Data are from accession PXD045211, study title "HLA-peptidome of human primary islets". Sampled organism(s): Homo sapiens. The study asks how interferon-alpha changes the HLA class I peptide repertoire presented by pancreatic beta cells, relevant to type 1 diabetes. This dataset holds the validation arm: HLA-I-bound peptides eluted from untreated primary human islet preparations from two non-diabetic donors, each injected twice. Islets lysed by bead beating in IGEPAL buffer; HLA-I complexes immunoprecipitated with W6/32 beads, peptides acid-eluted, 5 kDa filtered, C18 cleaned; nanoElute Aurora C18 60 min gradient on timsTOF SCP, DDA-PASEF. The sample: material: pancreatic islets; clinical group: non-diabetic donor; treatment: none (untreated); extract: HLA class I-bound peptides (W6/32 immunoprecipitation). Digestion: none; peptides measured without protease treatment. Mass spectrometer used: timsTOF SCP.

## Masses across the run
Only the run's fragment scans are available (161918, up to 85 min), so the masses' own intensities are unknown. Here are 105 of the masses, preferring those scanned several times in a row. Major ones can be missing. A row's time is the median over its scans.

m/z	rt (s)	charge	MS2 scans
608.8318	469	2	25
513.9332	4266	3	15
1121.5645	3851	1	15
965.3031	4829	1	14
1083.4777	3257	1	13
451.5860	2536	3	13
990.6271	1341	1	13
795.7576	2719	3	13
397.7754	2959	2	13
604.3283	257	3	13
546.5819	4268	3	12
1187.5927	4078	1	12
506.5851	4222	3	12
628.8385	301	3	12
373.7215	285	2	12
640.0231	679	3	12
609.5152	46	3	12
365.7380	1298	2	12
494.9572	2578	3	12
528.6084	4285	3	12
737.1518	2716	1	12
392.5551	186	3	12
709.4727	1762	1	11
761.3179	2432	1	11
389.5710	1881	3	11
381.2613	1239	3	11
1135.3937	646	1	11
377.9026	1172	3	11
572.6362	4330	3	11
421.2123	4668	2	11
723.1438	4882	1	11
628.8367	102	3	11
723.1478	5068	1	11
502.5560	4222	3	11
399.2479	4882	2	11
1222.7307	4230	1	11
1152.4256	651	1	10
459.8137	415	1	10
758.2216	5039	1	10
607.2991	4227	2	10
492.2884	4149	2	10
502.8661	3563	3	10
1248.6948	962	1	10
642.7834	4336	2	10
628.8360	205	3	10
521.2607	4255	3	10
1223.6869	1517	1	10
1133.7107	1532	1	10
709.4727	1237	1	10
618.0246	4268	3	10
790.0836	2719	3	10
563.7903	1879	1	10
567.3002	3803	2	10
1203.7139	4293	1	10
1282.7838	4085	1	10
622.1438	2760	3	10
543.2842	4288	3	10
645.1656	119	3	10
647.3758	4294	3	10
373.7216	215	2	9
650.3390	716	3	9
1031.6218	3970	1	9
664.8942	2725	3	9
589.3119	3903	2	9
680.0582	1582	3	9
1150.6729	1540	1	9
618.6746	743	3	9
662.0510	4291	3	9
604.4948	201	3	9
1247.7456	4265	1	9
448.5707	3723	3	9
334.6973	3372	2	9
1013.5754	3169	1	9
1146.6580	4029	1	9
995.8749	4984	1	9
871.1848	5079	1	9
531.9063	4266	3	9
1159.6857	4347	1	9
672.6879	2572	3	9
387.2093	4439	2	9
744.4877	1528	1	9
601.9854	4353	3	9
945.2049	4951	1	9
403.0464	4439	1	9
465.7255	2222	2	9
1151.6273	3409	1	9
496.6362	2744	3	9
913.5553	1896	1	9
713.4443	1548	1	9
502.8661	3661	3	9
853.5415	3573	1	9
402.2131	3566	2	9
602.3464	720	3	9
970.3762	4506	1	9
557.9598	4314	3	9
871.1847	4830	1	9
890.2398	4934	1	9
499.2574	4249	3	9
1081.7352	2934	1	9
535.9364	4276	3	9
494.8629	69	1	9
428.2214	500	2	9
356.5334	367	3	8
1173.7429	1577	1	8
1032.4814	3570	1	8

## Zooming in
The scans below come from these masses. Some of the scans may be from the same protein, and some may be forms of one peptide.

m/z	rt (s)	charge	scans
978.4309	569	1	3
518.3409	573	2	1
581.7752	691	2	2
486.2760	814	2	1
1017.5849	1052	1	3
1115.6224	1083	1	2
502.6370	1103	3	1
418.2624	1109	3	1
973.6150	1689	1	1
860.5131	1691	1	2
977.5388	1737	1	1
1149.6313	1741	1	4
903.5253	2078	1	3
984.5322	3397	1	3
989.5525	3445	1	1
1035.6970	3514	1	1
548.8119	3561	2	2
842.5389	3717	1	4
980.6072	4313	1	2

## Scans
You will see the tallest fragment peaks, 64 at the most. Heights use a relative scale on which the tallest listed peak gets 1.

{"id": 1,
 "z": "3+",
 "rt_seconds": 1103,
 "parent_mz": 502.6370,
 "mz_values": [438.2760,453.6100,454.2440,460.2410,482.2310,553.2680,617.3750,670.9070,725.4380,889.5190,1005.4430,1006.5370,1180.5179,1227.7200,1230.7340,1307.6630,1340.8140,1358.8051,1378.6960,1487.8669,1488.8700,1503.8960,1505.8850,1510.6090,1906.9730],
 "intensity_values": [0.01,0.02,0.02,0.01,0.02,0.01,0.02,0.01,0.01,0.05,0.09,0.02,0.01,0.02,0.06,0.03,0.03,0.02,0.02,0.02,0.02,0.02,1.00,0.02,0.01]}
Best match: FKNKVPEKQKLF (strong, 90%)
Protein: Cytochrome c oxidase subunit 7A2, mitochondrial (COX7A2, P14406) (or a close relative)
Fragment annotation: y7+ = 889.5190, y10+ = 1230.7340, y11+ = 1358.8051, y11+++ = 453.6100, b5+ = 617.3750, b10+ = 1227.7200, b11+ = 1340.8140, b11++ = 670.9070, precursor+ = 1505.8850

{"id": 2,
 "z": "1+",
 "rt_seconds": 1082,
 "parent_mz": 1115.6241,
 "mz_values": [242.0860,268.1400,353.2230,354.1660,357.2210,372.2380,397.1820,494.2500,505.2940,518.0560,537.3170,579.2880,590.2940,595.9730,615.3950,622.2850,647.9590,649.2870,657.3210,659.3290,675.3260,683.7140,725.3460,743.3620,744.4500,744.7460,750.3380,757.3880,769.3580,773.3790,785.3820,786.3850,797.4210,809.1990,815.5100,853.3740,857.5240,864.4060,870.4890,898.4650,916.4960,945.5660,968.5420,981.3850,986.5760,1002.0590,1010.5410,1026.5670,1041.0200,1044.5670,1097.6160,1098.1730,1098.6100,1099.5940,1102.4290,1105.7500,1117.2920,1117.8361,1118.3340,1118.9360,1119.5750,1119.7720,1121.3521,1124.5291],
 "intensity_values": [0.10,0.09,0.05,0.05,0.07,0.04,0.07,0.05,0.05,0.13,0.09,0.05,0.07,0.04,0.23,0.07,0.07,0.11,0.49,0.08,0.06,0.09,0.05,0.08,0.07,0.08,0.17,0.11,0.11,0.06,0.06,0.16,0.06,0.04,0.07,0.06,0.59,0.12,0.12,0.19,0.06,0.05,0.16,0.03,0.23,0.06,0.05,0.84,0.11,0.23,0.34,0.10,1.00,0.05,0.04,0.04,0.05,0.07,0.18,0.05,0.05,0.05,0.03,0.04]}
Best match: EEIERQLKA (very strong, 99%)
Protein: Charged multivesicular body protein 2b (CHMP2B, Q9UQN3)
Fragment annotation: y5+ = 615.3950, y6+ = 744.4500, y7+ = 857.5240, y8+ = 986.5760, b5+ = 657.3210, b6+ = 785.3820, b7+ = 898.4650, b8+ = 1026.5670, y8-H2O+ = 968.5420, a6+ = 757.3880, precursor-H2O+ = 1097.6160

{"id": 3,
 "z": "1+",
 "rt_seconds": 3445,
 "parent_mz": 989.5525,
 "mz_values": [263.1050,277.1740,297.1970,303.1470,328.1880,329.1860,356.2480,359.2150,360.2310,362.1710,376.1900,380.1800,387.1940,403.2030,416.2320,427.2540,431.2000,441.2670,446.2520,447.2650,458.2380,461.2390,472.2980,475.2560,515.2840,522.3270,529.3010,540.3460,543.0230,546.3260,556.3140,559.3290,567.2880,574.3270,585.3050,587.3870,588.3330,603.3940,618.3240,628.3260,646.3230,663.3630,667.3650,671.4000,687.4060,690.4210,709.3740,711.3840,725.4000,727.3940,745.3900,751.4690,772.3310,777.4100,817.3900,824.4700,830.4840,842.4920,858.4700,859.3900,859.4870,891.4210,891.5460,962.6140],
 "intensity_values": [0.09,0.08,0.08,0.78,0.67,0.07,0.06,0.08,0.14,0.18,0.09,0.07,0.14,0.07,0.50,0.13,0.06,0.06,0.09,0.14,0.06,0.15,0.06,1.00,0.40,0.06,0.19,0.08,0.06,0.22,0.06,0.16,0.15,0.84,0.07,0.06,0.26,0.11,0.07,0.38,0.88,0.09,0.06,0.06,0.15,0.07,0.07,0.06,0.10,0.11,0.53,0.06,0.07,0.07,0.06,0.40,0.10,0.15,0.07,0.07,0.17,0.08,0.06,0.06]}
Best match: LVDFVIHF (very strong, 99%)
Protein: Actin-related protein 2/3 complex subunit 4 (ARPC4, P59998)
Fragment annotation: y2+ = 303.1470, y3+ = 416.2320, b3+ = 328.1880, b4+ = 475.2560, b5+ = 574.3270, b6+ = 687.4060, b7+ = 824.4700, b5-H2O+ = 556.3140, a4+ = 447.2650, a5+ = 546.3260, int DF = 263.1050, int FVI = 360.2310, int VDF = 362.1710, int VDFV = 461.2390, b3+ 13C = 329.1860

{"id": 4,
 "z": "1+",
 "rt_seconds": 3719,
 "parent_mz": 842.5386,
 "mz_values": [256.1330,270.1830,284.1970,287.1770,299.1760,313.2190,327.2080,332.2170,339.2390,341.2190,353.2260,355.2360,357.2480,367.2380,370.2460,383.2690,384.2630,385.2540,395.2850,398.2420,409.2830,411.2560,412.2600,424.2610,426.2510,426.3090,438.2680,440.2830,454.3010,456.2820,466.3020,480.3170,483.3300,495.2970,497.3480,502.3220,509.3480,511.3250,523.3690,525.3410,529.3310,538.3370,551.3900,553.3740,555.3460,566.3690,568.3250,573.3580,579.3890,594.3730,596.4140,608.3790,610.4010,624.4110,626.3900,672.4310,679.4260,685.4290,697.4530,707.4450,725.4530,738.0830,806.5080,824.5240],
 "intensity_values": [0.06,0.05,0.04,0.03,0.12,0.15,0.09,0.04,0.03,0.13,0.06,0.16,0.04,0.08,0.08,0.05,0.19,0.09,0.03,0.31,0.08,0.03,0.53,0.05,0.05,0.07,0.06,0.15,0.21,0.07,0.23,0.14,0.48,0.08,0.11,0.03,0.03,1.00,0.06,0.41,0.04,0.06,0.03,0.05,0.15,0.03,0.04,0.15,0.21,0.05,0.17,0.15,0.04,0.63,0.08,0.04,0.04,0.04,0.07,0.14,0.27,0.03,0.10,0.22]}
Best match: VAVAGLLTV (strong, 90%)
Protein: 26S proteasome non-ATPase regulatory subunit 2 (PSMD2, Q13200)
Fragment annotation: y3+ = 332.2170, y5+ = 502.3220, y6+ = 573.3580, y7+ = 672.4310, b3+ = 270.1830, b4+ = 341.2190, b5+ = 398.2420, b6+ = 511.3250, b7+ = 624.4110, b8+ = 725.4530, y6-H2O+ = 555.3460, b8-H2O+ = 707.4450, a4+ = 313.2190, a5+ = 370.2460, a6+ = 483.3300, a7+ = 596.4140, a8+ = 697.4530, precursor-H2O+ = 824.5240, int GLL = 284.1970, int AVAG = 299.1760, int AGLL = 355.2360

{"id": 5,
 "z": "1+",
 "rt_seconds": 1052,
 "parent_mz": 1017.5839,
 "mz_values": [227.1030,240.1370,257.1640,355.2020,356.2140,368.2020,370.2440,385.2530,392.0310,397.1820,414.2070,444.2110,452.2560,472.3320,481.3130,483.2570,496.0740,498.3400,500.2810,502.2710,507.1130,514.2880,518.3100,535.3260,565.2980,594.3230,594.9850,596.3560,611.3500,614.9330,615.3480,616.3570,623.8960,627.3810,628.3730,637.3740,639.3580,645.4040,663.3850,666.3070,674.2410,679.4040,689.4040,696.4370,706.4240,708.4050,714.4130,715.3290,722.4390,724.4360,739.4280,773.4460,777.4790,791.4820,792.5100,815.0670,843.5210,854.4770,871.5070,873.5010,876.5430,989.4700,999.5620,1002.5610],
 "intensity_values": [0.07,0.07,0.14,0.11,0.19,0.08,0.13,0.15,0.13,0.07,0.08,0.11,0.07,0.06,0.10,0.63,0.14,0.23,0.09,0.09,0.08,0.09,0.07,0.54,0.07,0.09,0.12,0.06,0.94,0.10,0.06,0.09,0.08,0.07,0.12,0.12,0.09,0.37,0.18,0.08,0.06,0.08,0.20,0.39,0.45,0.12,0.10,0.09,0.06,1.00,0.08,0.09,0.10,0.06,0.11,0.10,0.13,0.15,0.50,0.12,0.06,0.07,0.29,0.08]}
Best match: PEKQKLFQ (very strong, 99%)
Protein: Cytochrome c oxidase subunit 7A2, mitochondrial (COX7A2, P14406) (or a close relative)
Fragment annotation: y4+ = 535.3260, y5+ = 663.3850, y6+ = 791.4820, b2+ = 227.1030, b3+ = 355.2020, b4+ = 483.2570, b5+ = 611.3500, b6+ = 724.4360, b7+ = 871.5070, b5-NH3+ = 594.3230, b6-H2O+ = 706.4240, b7-NH3+ = 854.4770, a6+ = 696.4370, a7+ = 843.5210, precursor-H2O+ = 999.5620, int KQ = 257.1640, int QKL = 370.2440, int KQK = 385.2530, int KQKL = 498.3400

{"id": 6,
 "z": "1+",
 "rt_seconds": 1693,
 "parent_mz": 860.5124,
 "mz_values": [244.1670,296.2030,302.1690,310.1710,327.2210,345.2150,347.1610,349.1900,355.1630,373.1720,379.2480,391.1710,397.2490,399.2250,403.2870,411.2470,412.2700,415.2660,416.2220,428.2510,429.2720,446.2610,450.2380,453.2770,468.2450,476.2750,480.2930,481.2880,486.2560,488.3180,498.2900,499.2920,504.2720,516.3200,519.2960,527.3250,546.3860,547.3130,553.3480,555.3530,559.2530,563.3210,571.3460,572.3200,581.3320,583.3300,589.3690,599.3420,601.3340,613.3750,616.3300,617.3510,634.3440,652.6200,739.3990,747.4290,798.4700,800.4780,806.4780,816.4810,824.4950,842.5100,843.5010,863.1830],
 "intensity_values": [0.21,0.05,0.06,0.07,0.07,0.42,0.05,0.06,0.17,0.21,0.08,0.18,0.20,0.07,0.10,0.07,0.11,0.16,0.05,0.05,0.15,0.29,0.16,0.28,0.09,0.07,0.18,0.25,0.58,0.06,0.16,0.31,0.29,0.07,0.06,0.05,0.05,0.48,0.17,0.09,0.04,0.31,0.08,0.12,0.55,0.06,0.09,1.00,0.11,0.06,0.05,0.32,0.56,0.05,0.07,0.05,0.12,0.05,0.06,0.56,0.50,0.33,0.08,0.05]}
Best match: LISTTTPK (very strong, 99%)
Protein: Myoregulin (MRLN, P0DMT0)
Fragment annotation: y2+ = 244.1670, y3+ = 345.2150, y4+ = 446.2610, y5+ = 547.3130, y6+ = 634.3440, y7+ = 747.4290, b6+ = 617.3510, y4-H2O+ = 428.2510, y6-H2O+ = 616.3300, b4-H2O+ = 397.2490, b5-H2O+ = 498.2900, b6-H2O+ = 599.3420, precursor-H2O+ = 842.5100, int IST = 302.1690, precursor-H2O+ 13C = 843.5010

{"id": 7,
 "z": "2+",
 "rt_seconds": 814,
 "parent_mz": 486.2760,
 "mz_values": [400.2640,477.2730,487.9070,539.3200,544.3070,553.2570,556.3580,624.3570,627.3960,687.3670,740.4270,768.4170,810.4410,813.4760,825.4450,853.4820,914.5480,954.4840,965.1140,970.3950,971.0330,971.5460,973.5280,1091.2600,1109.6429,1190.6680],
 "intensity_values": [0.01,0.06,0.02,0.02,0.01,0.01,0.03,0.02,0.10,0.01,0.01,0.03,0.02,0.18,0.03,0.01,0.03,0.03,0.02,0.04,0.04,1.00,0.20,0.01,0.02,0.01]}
Best match: GTWARPVGK (very strong, 99%)
Protein: Phosphatidylinositol 4-phosphate 3-kinase C2 domain-containing subunit beta (PIK3C2B, O00750)
Fragment annotation: y5+ = 556.3580, y6+ = 627.3960, y7+ = 813.4760, b7+ = 768.4170, b8+ = 825.4450, a7+ = 740.4270, precursor-H2O++ = 477.2730, precursor+ = 971.5460

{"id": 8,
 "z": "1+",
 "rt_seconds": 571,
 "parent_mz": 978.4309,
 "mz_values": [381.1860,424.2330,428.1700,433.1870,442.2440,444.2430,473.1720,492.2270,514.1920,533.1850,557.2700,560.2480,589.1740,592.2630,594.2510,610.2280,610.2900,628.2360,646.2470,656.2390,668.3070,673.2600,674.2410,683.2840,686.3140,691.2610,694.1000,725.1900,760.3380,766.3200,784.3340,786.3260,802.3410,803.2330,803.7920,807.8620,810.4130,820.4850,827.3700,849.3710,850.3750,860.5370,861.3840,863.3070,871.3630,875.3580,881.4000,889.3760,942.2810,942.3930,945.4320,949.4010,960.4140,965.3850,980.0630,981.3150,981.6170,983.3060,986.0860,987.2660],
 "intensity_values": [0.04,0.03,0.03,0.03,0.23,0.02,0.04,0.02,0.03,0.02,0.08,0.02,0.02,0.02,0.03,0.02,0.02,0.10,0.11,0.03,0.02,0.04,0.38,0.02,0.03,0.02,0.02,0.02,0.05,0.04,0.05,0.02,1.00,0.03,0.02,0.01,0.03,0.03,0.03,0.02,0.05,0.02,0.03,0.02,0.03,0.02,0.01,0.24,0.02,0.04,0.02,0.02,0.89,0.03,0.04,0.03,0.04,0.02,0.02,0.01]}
Best match: EYEDHKSA (very strong, 99%)
Protein: Heterogeneous nuclear ribonucleoprotein R (HNRNPR, O43390)
Fragment annotation: y4+ = 442.2440, y5+ = 557.2700, y6+ = 686.3140, y7+ = 849.3710, b5+ = 674.2410, b6+ = 802.3410, b7+ = 889.3760, y4-H2O+ = 424.2330, y6-H2O+ = 668.3070, b5-H2O+ = 656.2390, b6-H2O+ = 784.3340, b7-H2O+ = 871.3630, a5+ = 646.2470, a7+ = 861.3840, precursor-H2O+ = 960.4140, int DHK = 381.1860

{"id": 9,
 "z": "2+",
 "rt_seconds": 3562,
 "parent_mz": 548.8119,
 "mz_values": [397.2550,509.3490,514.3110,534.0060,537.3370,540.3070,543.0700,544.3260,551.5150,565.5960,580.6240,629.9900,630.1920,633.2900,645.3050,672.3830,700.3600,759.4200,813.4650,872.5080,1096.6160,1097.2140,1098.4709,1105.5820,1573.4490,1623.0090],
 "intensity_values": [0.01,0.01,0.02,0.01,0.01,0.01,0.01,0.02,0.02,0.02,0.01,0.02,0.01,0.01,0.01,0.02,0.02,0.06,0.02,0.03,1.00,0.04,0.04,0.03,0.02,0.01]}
Best match: [Gln->pyro-Glu]-QLLSQFLKH (strong, 90%)
Protein: Adhesion G-protein coupled receptor G1 (ADGRG1, Q9Y653)
Fragment annotation: y3+ = 397.2550, y4+ = 544.3260, y5+ = 672.3830, y6+ = 759.4200, y7+ = 872.5080, b6+ = 700.3600, b7+ = 813.4650, precursor-NH3++ = 540.3070, precursor+ = 1096.6160

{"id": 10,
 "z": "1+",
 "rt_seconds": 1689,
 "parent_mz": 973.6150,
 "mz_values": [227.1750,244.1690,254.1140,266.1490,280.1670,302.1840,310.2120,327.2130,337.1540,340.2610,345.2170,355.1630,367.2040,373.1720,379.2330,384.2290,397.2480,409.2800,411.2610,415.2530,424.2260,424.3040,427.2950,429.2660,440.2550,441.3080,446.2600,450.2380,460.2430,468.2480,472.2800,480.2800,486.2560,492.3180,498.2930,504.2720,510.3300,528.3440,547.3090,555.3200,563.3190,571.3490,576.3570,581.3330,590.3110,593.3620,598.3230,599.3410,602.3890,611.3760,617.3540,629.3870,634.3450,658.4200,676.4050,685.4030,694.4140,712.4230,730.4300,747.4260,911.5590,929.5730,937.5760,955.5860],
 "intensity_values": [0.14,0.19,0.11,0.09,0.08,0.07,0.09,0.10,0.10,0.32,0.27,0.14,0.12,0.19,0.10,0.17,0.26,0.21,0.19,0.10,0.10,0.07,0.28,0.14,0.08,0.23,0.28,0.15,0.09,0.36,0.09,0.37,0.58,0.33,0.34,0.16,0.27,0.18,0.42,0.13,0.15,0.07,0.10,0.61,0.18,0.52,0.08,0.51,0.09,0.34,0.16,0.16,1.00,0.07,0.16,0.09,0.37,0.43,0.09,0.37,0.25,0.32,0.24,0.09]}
Relative to scan 6, the neutral mass is about 113.10 Da heavier. Recurring here: scan 6's y2+, y3+, y4+, y5+, y6+ and y7+.
Best match: ILISTTTPK (strong, 90%)
Protein: Myoregulin (MRLN, P0DMT0)
Fragment annotation: y2+ = 244.1690, y3+ = 345.2170, y4+ = 446.2600, y5+ = 547.3090, y6+ = 634.3450, y7+ = 747.4260, b2+ = 227.1750, b3+ = 340.2610, b4+ = 427.2950, b5+ = 528.3440, b6+ = 629.3870, b7+ = 730.4300, b4-H2O+ = 409.2800, b5-H2O+ = 510.3300, b6-H2O+ = 611.3760, b7-H2O+ = 712.4230, precursor-H2O+ = 955.5860, int LIST = 415.2530

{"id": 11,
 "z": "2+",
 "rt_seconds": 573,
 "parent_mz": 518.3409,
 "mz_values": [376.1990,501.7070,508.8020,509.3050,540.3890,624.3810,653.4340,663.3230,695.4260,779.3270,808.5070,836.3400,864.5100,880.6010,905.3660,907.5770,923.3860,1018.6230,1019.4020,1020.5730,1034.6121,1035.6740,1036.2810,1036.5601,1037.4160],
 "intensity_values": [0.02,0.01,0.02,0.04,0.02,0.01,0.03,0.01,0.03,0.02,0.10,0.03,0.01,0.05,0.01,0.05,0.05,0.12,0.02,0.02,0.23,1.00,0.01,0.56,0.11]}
Best match: KVLAKQLVH (strong, 90%)
Protein: Charged multivesicular body protein 2b (CHMP2B, Q9UQN3)
Fragment annotation: y5+ = 624.3810, y6+ = 695.4260, y7+ = 808.5070, y8+ = 907.5770, b5+ = 540.3890, b8+ = 880.6010, precursor+ = 1035.6740

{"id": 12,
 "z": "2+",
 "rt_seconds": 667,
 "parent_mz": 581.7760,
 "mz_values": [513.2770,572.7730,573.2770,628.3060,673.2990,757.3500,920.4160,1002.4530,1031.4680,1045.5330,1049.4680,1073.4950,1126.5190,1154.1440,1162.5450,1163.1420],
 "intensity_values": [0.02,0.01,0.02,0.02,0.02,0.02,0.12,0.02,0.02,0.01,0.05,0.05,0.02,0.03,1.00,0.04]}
Best match: LEYEDHKSAA (very strong, 99%)
Protein: Heterogeneous nuclear ribonucleoprotein R (HNRNPR, O43390)
Fragment annotation: y5+ = 513.2770, y6+ = 628.3060, y7+ = 757.3500, y8+ = 920.4160, y9+ = 1049.4680, b8+ = 1002.4530, b9+ = 1073.4950, precursor-H2O++ = 572.7730, precursor+ = 1162.5450

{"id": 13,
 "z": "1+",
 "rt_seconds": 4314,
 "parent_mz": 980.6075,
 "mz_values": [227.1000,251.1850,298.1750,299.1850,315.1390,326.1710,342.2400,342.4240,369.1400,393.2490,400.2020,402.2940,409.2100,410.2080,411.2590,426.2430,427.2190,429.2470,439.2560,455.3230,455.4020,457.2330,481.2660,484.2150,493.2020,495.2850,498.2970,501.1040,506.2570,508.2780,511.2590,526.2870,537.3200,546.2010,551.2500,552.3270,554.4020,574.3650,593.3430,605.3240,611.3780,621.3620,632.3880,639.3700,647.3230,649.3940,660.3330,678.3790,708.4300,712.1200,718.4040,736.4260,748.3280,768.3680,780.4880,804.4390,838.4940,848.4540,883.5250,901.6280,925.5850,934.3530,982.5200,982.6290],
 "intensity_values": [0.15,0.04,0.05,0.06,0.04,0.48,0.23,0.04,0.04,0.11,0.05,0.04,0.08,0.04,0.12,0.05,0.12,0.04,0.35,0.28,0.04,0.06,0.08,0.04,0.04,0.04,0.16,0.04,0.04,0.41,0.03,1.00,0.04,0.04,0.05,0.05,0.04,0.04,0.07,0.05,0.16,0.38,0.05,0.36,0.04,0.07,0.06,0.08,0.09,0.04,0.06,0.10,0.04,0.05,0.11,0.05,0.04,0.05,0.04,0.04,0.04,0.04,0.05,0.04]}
Best match: SLPEVLPIL (very strong, 99%)
Protein: Integrin alpha-6 (ITGA6, P23229)
Fragment annotation: y3+ = 342.2400, y4+ = 455.3230, y7+ = 780.4880, b3+ = 298.1750, b4+ = 427.2190, b5+ = 526.2870, b6+ = 639.3700, b7+ = 736.4260, b4-H2O+ = 409.2100, b5-H2O+ = 508.2780, b6-H2O+ = 621.3620, b7-H2O+ = 718.4040, a5+ = 498.2970, a6+ = 611.3780, a7+ = 708.4300, int PE = 227.1000, int PEV = 326.1710, int LPEV = 439.2560, int PEVLPI = 649.3940, b4-H2O+ 13C = 410.2080

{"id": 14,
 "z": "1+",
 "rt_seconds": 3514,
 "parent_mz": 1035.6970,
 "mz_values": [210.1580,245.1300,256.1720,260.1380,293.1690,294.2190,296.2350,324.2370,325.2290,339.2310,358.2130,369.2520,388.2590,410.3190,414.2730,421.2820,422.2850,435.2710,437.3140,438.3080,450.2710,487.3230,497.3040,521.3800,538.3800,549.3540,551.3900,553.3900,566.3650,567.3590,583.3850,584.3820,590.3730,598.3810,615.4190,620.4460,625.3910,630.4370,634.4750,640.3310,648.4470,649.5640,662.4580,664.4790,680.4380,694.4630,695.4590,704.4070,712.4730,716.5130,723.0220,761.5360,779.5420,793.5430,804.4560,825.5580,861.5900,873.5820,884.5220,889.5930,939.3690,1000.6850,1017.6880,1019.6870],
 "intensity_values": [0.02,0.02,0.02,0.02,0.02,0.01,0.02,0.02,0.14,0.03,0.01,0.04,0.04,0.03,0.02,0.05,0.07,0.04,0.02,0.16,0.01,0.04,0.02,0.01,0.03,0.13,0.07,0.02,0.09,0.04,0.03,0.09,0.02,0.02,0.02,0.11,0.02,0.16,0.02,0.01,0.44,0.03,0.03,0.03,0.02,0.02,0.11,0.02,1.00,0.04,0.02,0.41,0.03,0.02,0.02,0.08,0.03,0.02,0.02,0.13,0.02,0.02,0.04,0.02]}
Best match: PLLPKVLQK (very strong, 99%)
Protein: E3 SUMO-protein ligase ZBED1 (ZBED1, O96006)
Fragment annotation: y3+ = 388.2590, y4+ = 487.3230, y5+ = 615.4190, y6+ = 712.4730, y7+ = 825.5580, b3+ = 324.2370, b4+ = 421.2820, b6+ = 648.4470, b7+ = 761.5360, b8+ = 889.5930, y5-NH3+ = 598.3810, y6-NH3+ = 695.4590, b6-H2O+ = 630.4370, a3+ = 296.2350, a6+ = 620.4460, a8+ = 861.5900, precursor-H2O+ = 1017.6880, int PKV = 325.2290, int LPKV = 438.3080, int PKVLQ = 566.3650, int PKVLQ 13C = 567.3590

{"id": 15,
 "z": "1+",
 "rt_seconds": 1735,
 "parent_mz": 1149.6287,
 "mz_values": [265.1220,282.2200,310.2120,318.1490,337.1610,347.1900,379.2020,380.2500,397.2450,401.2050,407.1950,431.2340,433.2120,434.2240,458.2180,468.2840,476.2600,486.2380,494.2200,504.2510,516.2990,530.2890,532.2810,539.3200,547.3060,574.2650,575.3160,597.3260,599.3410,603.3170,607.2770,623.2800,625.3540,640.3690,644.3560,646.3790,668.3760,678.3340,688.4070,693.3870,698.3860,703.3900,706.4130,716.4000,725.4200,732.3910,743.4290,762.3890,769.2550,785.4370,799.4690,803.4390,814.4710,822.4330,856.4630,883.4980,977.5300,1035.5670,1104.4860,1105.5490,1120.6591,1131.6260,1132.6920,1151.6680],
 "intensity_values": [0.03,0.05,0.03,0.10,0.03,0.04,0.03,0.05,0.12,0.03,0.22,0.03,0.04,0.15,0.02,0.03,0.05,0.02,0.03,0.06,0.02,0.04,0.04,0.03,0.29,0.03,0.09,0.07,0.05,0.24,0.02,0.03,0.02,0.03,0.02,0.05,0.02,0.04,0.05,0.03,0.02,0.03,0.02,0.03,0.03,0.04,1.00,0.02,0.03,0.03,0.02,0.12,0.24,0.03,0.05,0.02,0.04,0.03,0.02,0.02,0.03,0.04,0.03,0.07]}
Best match: ATYAPVISAEK (very strong, 99%)
Protein: Tubulin alpha-1A chain (TUBA1A, Q71U36) (or a close relative)
Fragment annotation: y3+ = 347.1900, y4+ = 434.2240, y5+ = 547.3060, y6+ = 646.3790, y7+ = 743.4290, y8+ = 814.4710, y9+ = 977.5300, b4+ = 407.1950, b5+ = 504.2510, b6+ = 603.3170, b7+ = 716.4000, b8+ = 803.4390, y5-NH3+ = 530.2890, y7-H2O+ = 725.4200, b5-H2O+ = 486.2380, b7-H2O+ = 698.3860, b8-H2O+ = 785.4370, b9-H2O+ = 856.4630, a4+ = 379.2020, a6+ = 575.3160, a7+ = 688.4070, precursor-H2O+ = 1131.6260, int TY = 265.1220, int PVI = 310.2120, int PVIS = 397.2450, int ISAE = 401.2050, int YAPV = 431.2340, int TYAP = 433.2120, int PVISA = 468.2840, int PVISAE = 597.3260

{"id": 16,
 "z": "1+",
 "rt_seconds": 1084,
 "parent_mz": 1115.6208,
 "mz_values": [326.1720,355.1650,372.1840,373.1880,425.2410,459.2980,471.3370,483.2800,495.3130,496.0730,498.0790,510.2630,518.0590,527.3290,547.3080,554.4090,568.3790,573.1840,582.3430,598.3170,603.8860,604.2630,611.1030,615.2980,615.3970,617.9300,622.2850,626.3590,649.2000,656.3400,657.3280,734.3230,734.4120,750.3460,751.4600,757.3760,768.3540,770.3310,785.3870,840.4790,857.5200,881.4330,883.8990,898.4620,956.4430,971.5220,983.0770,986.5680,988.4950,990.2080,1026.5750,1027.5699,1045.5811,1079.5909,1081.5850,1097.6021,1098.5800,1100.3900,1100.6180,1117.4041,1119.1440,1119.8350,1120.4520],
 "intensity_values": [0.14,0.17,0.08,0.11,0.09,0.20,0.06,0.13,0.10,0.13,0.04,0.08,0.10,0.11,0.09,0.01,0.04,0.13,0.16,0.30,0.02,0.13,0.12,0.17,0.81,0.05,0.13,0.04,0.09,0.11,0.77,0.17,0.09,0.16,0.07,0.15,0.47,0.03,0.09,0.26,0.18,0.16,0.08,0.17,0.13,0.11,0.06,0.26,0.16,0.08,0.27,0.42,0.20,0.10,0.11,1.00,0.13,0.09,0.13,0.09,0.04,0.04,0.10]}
Same precursor as scan 2 and at about the same time. The peaks in common include scan 2's b5+, b6+, b7+, b8+, y5+, y7+ and y8+.
Best match: EEIERQLKA (very strong, 99%)
Protein: Charged multivesicular body protein 2b (CHMP2B, Q9UQN3)
Fragment annotation: y4+ = 459.2980, y5+ = 615.3970, y7+ = 857.5200, y8+ = 986.5680, b3+ = 372.1840, b5+ = 657.3280, b6+ = 785.3870, b7+ = 898.4620, b8+ = 1026.5750, y7-NH3+ = 840.4790, b6-NH3+ = 768.3540, b7-NH3+ = 881.4330, precursor-H2O+ = 1097.6021, precursor-NH3+ = 1098.5800

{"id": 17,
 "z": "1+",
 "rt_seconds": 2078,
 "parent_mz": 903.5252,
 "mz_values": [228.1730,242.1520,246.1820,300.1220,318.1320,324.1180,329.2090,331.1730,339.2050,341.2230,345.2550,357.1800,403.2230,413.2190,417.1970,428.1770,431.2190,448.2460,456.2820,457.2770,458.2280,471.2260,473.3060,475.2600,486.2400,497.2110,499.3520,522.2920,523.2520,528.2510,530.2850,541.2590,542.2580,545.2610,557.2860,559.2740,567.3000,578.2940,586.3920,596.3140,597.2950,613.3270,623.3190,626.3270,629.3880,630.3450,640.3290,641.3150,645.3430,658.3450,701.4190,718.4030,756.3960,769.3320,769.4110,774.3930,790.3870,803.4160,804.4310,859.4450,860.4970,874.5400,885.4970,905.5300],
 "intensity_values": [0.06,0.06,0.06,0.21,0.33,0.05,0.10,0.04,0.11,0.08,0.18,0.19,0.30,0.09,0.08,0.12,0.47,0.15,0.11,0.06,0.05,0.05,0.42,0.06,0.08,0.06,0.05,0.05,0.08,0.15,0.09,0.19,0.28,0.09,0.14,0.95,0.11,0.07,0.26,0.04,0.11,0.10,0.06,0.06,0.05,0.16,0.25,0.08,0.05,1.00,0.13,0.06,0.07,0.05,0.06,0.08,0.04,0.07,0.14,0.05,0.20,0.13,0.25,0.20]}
Best match: TTDIQVKV (very strong, 99%)
Protein: Transcription elongation factor SPT5 (SUPT5H, O00267)
Fragment annotation: y2+ = 246.1820, y3+ = 345.2550, y4+ = 473.3060, y5+ = 586.3920, y6+ = 701.4190, b3+ = 318.1320, b4+ = 431.2190, b5+ = 559.2740, b6+ = 658.3450, y2-H2O+ = 228.1730, y4-NH3+ = 456.2820, b5-H2O+ = 541.2590, b5-NH3+ = 542.2580, b6-H2O+ = 640.3290, b6-NH3+ = 641.3150, b7-NH3+ = 769.4110, a4+ = 403.2230, a6+ = 630.3450, precursor-H2O+ = 885.4970, int IQ = 242.1520, int IQV = 341.2230, int DIQ = 357.1800, int TDIQ = 458.2280

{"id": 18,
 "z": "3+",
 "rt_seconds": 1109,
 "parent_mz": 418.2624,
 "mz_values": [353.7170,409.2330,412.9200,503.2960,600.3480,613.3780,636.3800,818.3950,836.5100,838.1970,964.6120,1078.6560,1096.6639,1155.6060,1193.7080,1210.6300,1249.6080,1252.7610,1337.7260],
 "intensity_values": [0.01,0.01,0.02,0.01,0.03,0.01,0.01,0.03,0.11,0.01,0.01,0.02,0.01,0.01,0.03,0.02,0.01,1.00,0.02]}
Best match: RLRNLPTINR (strong, 90%)
Protein: Galectin-9 (LGALS9, O00182)
Fragment annotation: y4+ = 503.2960, y5+ = 600.3480, y9+ = 1096.6639, b8+ = 964.6120, b9+ = 1078.6560, precursor+ = 1252.7610

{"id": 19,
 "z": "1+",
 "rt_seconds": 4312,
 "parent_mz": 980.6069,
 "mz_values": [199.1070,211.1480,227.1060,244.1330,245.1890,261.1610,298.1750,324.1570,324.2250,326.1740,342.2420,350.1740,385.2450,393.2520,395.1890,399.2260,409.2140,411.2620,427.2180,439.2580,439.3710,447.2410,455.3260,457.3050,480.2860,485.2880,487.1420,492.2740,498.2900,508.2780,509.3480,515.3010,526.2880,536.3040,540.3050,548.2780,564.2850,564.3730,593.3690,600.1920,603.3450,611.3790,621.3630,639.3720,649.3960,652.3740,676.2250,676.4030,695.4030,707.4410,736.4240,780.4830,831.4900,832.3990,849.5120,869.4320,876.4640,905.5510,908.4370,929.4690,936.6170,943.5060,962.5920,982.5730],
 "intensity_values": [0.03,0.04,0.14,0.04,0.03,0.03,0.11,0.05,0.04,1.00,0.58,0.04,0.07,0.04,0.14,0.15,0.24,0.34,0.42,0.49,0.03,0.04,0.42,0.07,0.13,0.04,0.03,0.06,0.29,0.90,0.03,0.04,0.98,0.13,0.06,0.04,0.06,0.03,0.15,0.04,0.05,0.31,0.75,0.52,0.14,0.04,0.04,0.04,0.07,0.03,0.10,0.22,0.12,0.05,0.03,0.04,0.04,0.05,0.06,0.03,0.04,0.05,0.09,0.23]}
The same precursor as scan 13 and at about the same time. The peaks in common include scan 13's b3+, b4+, b5+, b6+, b7+, y3+, y4+ and y7+.
Best match: SLPEVLPIL (very strong, 99%)
Protein: Integrin alpha-6 (ITGA6, P23229)
Fragment annotation: y2+ = 245.1890, y3+ = 342.2420, y4+ = 455.3260, y7+ = 780.4830, b3+ = 298.1750, b4+ = 427.2180, b5+ = 526.2880, b6+ = 639.3720, b7+ = 736.4240, b8+ = 849.5120, y3-H2O+ = 324.2250, b4-H2O+ = 409.2140, b5-H2O+ = 508.2780, b6-H2O+ = 621.3630, b8-H2O+ = 831.4900, a4+ = 399.2260, a5+ = 498.2900, a6+ = 611.3790, precursor-H2O+ = 962.5920, int PE-CO = 199.1070, int LP = 211.1480, int PE = 227.1060, int PEV = 326.1740, int LPEV = 439.2580, int PEVLP = 536.3040, int PEVLPI = 649.3960

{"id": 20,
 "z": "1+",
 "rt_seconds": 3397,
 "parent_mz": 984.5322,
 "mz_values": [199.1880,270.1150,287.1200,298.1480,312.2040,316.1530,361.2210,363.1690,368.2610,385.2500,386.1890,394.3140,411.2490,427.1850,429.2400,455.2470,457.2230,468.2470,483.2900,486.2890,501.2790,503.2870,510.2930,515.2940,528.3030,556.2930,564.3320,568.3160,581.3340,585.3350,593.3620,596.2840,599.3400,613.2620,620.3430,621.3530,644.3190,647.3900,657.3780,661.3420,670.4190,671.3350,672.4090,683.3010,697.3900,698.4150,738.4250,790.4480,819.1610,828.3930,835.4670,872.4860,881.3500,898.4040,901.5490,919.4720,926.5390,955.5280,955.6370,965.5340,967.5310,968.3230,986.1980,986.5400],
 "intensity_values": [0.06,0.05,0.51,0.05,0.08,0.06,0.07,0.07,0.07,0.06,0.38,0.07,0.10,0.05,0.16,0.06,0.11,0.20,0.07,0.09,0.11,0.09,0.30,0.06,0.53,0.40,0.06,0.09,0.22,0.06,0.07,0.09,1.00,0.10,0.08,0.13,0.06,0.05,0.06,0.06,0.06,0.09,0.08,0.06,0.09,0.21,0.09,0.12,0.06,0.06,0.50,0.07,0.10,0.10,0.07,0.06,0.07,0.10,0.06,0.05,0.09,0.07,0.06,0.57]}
Best match: SLLDVAVHM (very strong, 99%)
Protein: E3 SUMO-protein ligase ZBED1 (ZBED1, O96006)
Fragment annotation: y2+ = 287.1200, y3+ = 386.1890, y4+ = 457.2230, y5+ = 556.2930, y6+ = 671.3350, b4+ = 429.2400, b5+ = 528.3030, b6+ = 599.3400, b7+ = 698.4150, b8+ = 835.4670, b5-H2O+ = 510.2930, b6-H2O+ = 581.3340, a7+ = 670.4190, precursor-NH3+ = 967.5310

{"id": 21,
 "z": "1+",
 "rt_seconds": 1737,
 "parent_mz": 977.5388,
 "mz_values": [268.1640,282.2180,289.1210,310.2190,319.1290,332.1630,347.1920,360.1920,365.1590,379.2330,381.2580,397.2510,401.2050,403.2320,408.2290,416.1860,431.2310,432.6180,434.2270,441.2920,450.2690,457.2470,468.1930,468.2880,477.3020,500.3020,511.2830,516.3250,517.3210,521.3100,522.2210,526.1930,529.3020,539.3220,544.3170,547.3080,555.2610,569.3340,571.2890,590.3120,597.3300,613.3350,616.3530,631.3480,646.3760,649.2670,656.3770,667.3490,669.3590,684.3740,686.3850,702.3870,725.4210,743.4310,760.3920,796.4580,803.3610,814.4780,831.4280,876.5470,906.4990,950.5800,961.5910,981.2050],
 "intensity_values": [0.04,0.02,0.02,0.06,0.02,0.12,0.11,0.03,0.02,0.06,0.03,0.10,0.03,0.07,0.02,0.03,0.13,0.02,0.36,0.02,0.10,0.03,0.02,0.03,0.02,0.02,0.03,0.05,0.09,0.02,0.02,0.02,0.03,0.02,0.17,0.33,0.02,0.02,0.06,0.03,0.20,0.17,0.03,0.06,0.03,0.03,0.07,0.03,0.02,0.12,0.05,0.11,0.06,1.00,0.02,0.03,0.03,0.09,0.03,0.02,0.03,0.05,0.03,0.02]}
Compared with scan 15, this peptide measures about 172.09 Da lighter. The peaks in common include scan 15's y3+, y4+, y5+, y6+, y7+ and y8+. Moved by the same mass: scan 15's b5+ to 332.1630 (b3+ here), b6+ to 431.2310 (b4+ here), b7+ to 544.3170 (b5+ here), b8+ to 631.3480 (b6+ here).
Best match: YAPVISAEK (very strong, 99%)
Protein: Tubulin alpha-1A chain (TUBA1A, Q71U36) (or a close relative)
Fragment annotation: y3+ = 347.1920, y4+ = 434.2270, y5+ = 547.3080, y6+ = 646.3760, y7+ = 743.4310, y8+ = 814.4780, b3+ = 332.1630, b4+ = 431.2310, b5+ = 544.3170, b6+ = 631.3480, b7+ = 702.3870, b8+ = 831.4280, y5-H2O+ = 529.3020, y7-H2O+ = 725.4210, y8-H2O+ = 796.4580, b6-H2O+ = 613.3350, b7-H2O+ = 684.3740, a4+ = 403.2320, a5+ = 516.3250, int APV = 268.1640, int PVI = 310.2190, int APVI = 381.2580, int PVIS = 397.2510, int ISAE = 401.2050, int PVISA = 468.2880, int PVISAE = 597.3300

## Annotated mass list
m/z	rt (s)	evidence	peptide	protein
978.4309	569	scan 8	EYEDHKSA	HNRNPR
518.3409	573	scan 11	KVLAKQLVH	CHMP2B
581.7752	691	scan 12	LEYEDHKSAA	HNRNPR
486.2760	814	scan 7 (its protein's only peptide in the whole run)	GTWARPVGK	PIK3C2B (rests on one peptide)
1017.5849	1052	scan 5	PEKQKLFQ	COX7A2 (or a close relative)
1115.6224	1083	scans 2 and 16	EEIERQLKA	CHMP2B
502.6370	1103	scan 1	FKNKVPEKQKLF	COX7A2 (or a close relative)
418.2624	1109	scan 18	RLRNLPTINR	LGALS9
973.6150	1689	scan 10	ILISTTTPK	MRLN
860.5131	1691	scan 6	LISTTTPK	MRLN
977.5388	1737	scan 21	YAPVISAEK	TUBA1A (or a close relative)
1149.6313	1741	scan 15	ATYAPVISAEK	TUBA1A (or a close relative)
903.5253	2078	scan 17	TTDIQVKV	SUPT5H
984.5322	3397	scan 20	SLLDVAVHM	ZBED1
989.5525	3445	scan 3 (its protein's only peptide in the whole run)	LVDFVIHF	ARPC4 (rests on one peptide)
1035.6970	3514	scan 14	PLLPKVLQK	ZBED1
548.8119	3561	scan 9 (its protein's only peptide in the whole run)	[Gln->pyro-Glu]-QLLSQFLKH	ADGRG1 (rests on one peptide)
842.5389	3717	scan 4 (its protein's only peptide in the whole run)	VAVAGLLTV	PSMD2 (rests on one peptide)
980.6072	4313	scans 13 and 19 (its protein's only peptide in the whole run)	SLPEVLPIL	ITGA6 (rests on one peptide)

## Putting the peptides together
- Scans 1 and 5: 2 peptides of Cytochrome c oxidase subunit 7A2, mitochondrial (COX7A2, P14406). These scans cover residues 24-36 of its 83 residues. Each could also come from a close relative.
- Scans 2, 11 and 16: 2 peptides of Charged multivesicular body protein 2b (CHMP2B, Q9UQN3). These scans cover residues 59-67 and 201-209 of its 213 residues.
- Scans 6 and 10: 2 peptides of Myoregulin (MRLN, P0DMT0). These scans cover residues 7-15 of its 46 residues.
- Scans 8 and 12: 2 peptides of Heterogeneous nuclear ribonucleoprotein R (HNRNPR, O43390). These scans cover residues 294-303 of its 633 residues.
- Scans 14 and 20: 2 peptides of E3 SUMO-protein ligase ZBED1 (ZBED1, O96006). These scans cover residues 280-288 and 599-607 of its 694 residues.
- Scans 15 and 21: 2 peptides of Tubulin alpha-1A chain (TUBA1A, Q71U36). These scans cover residues 270-280 of its 451 residues. Each could also come from a close relative.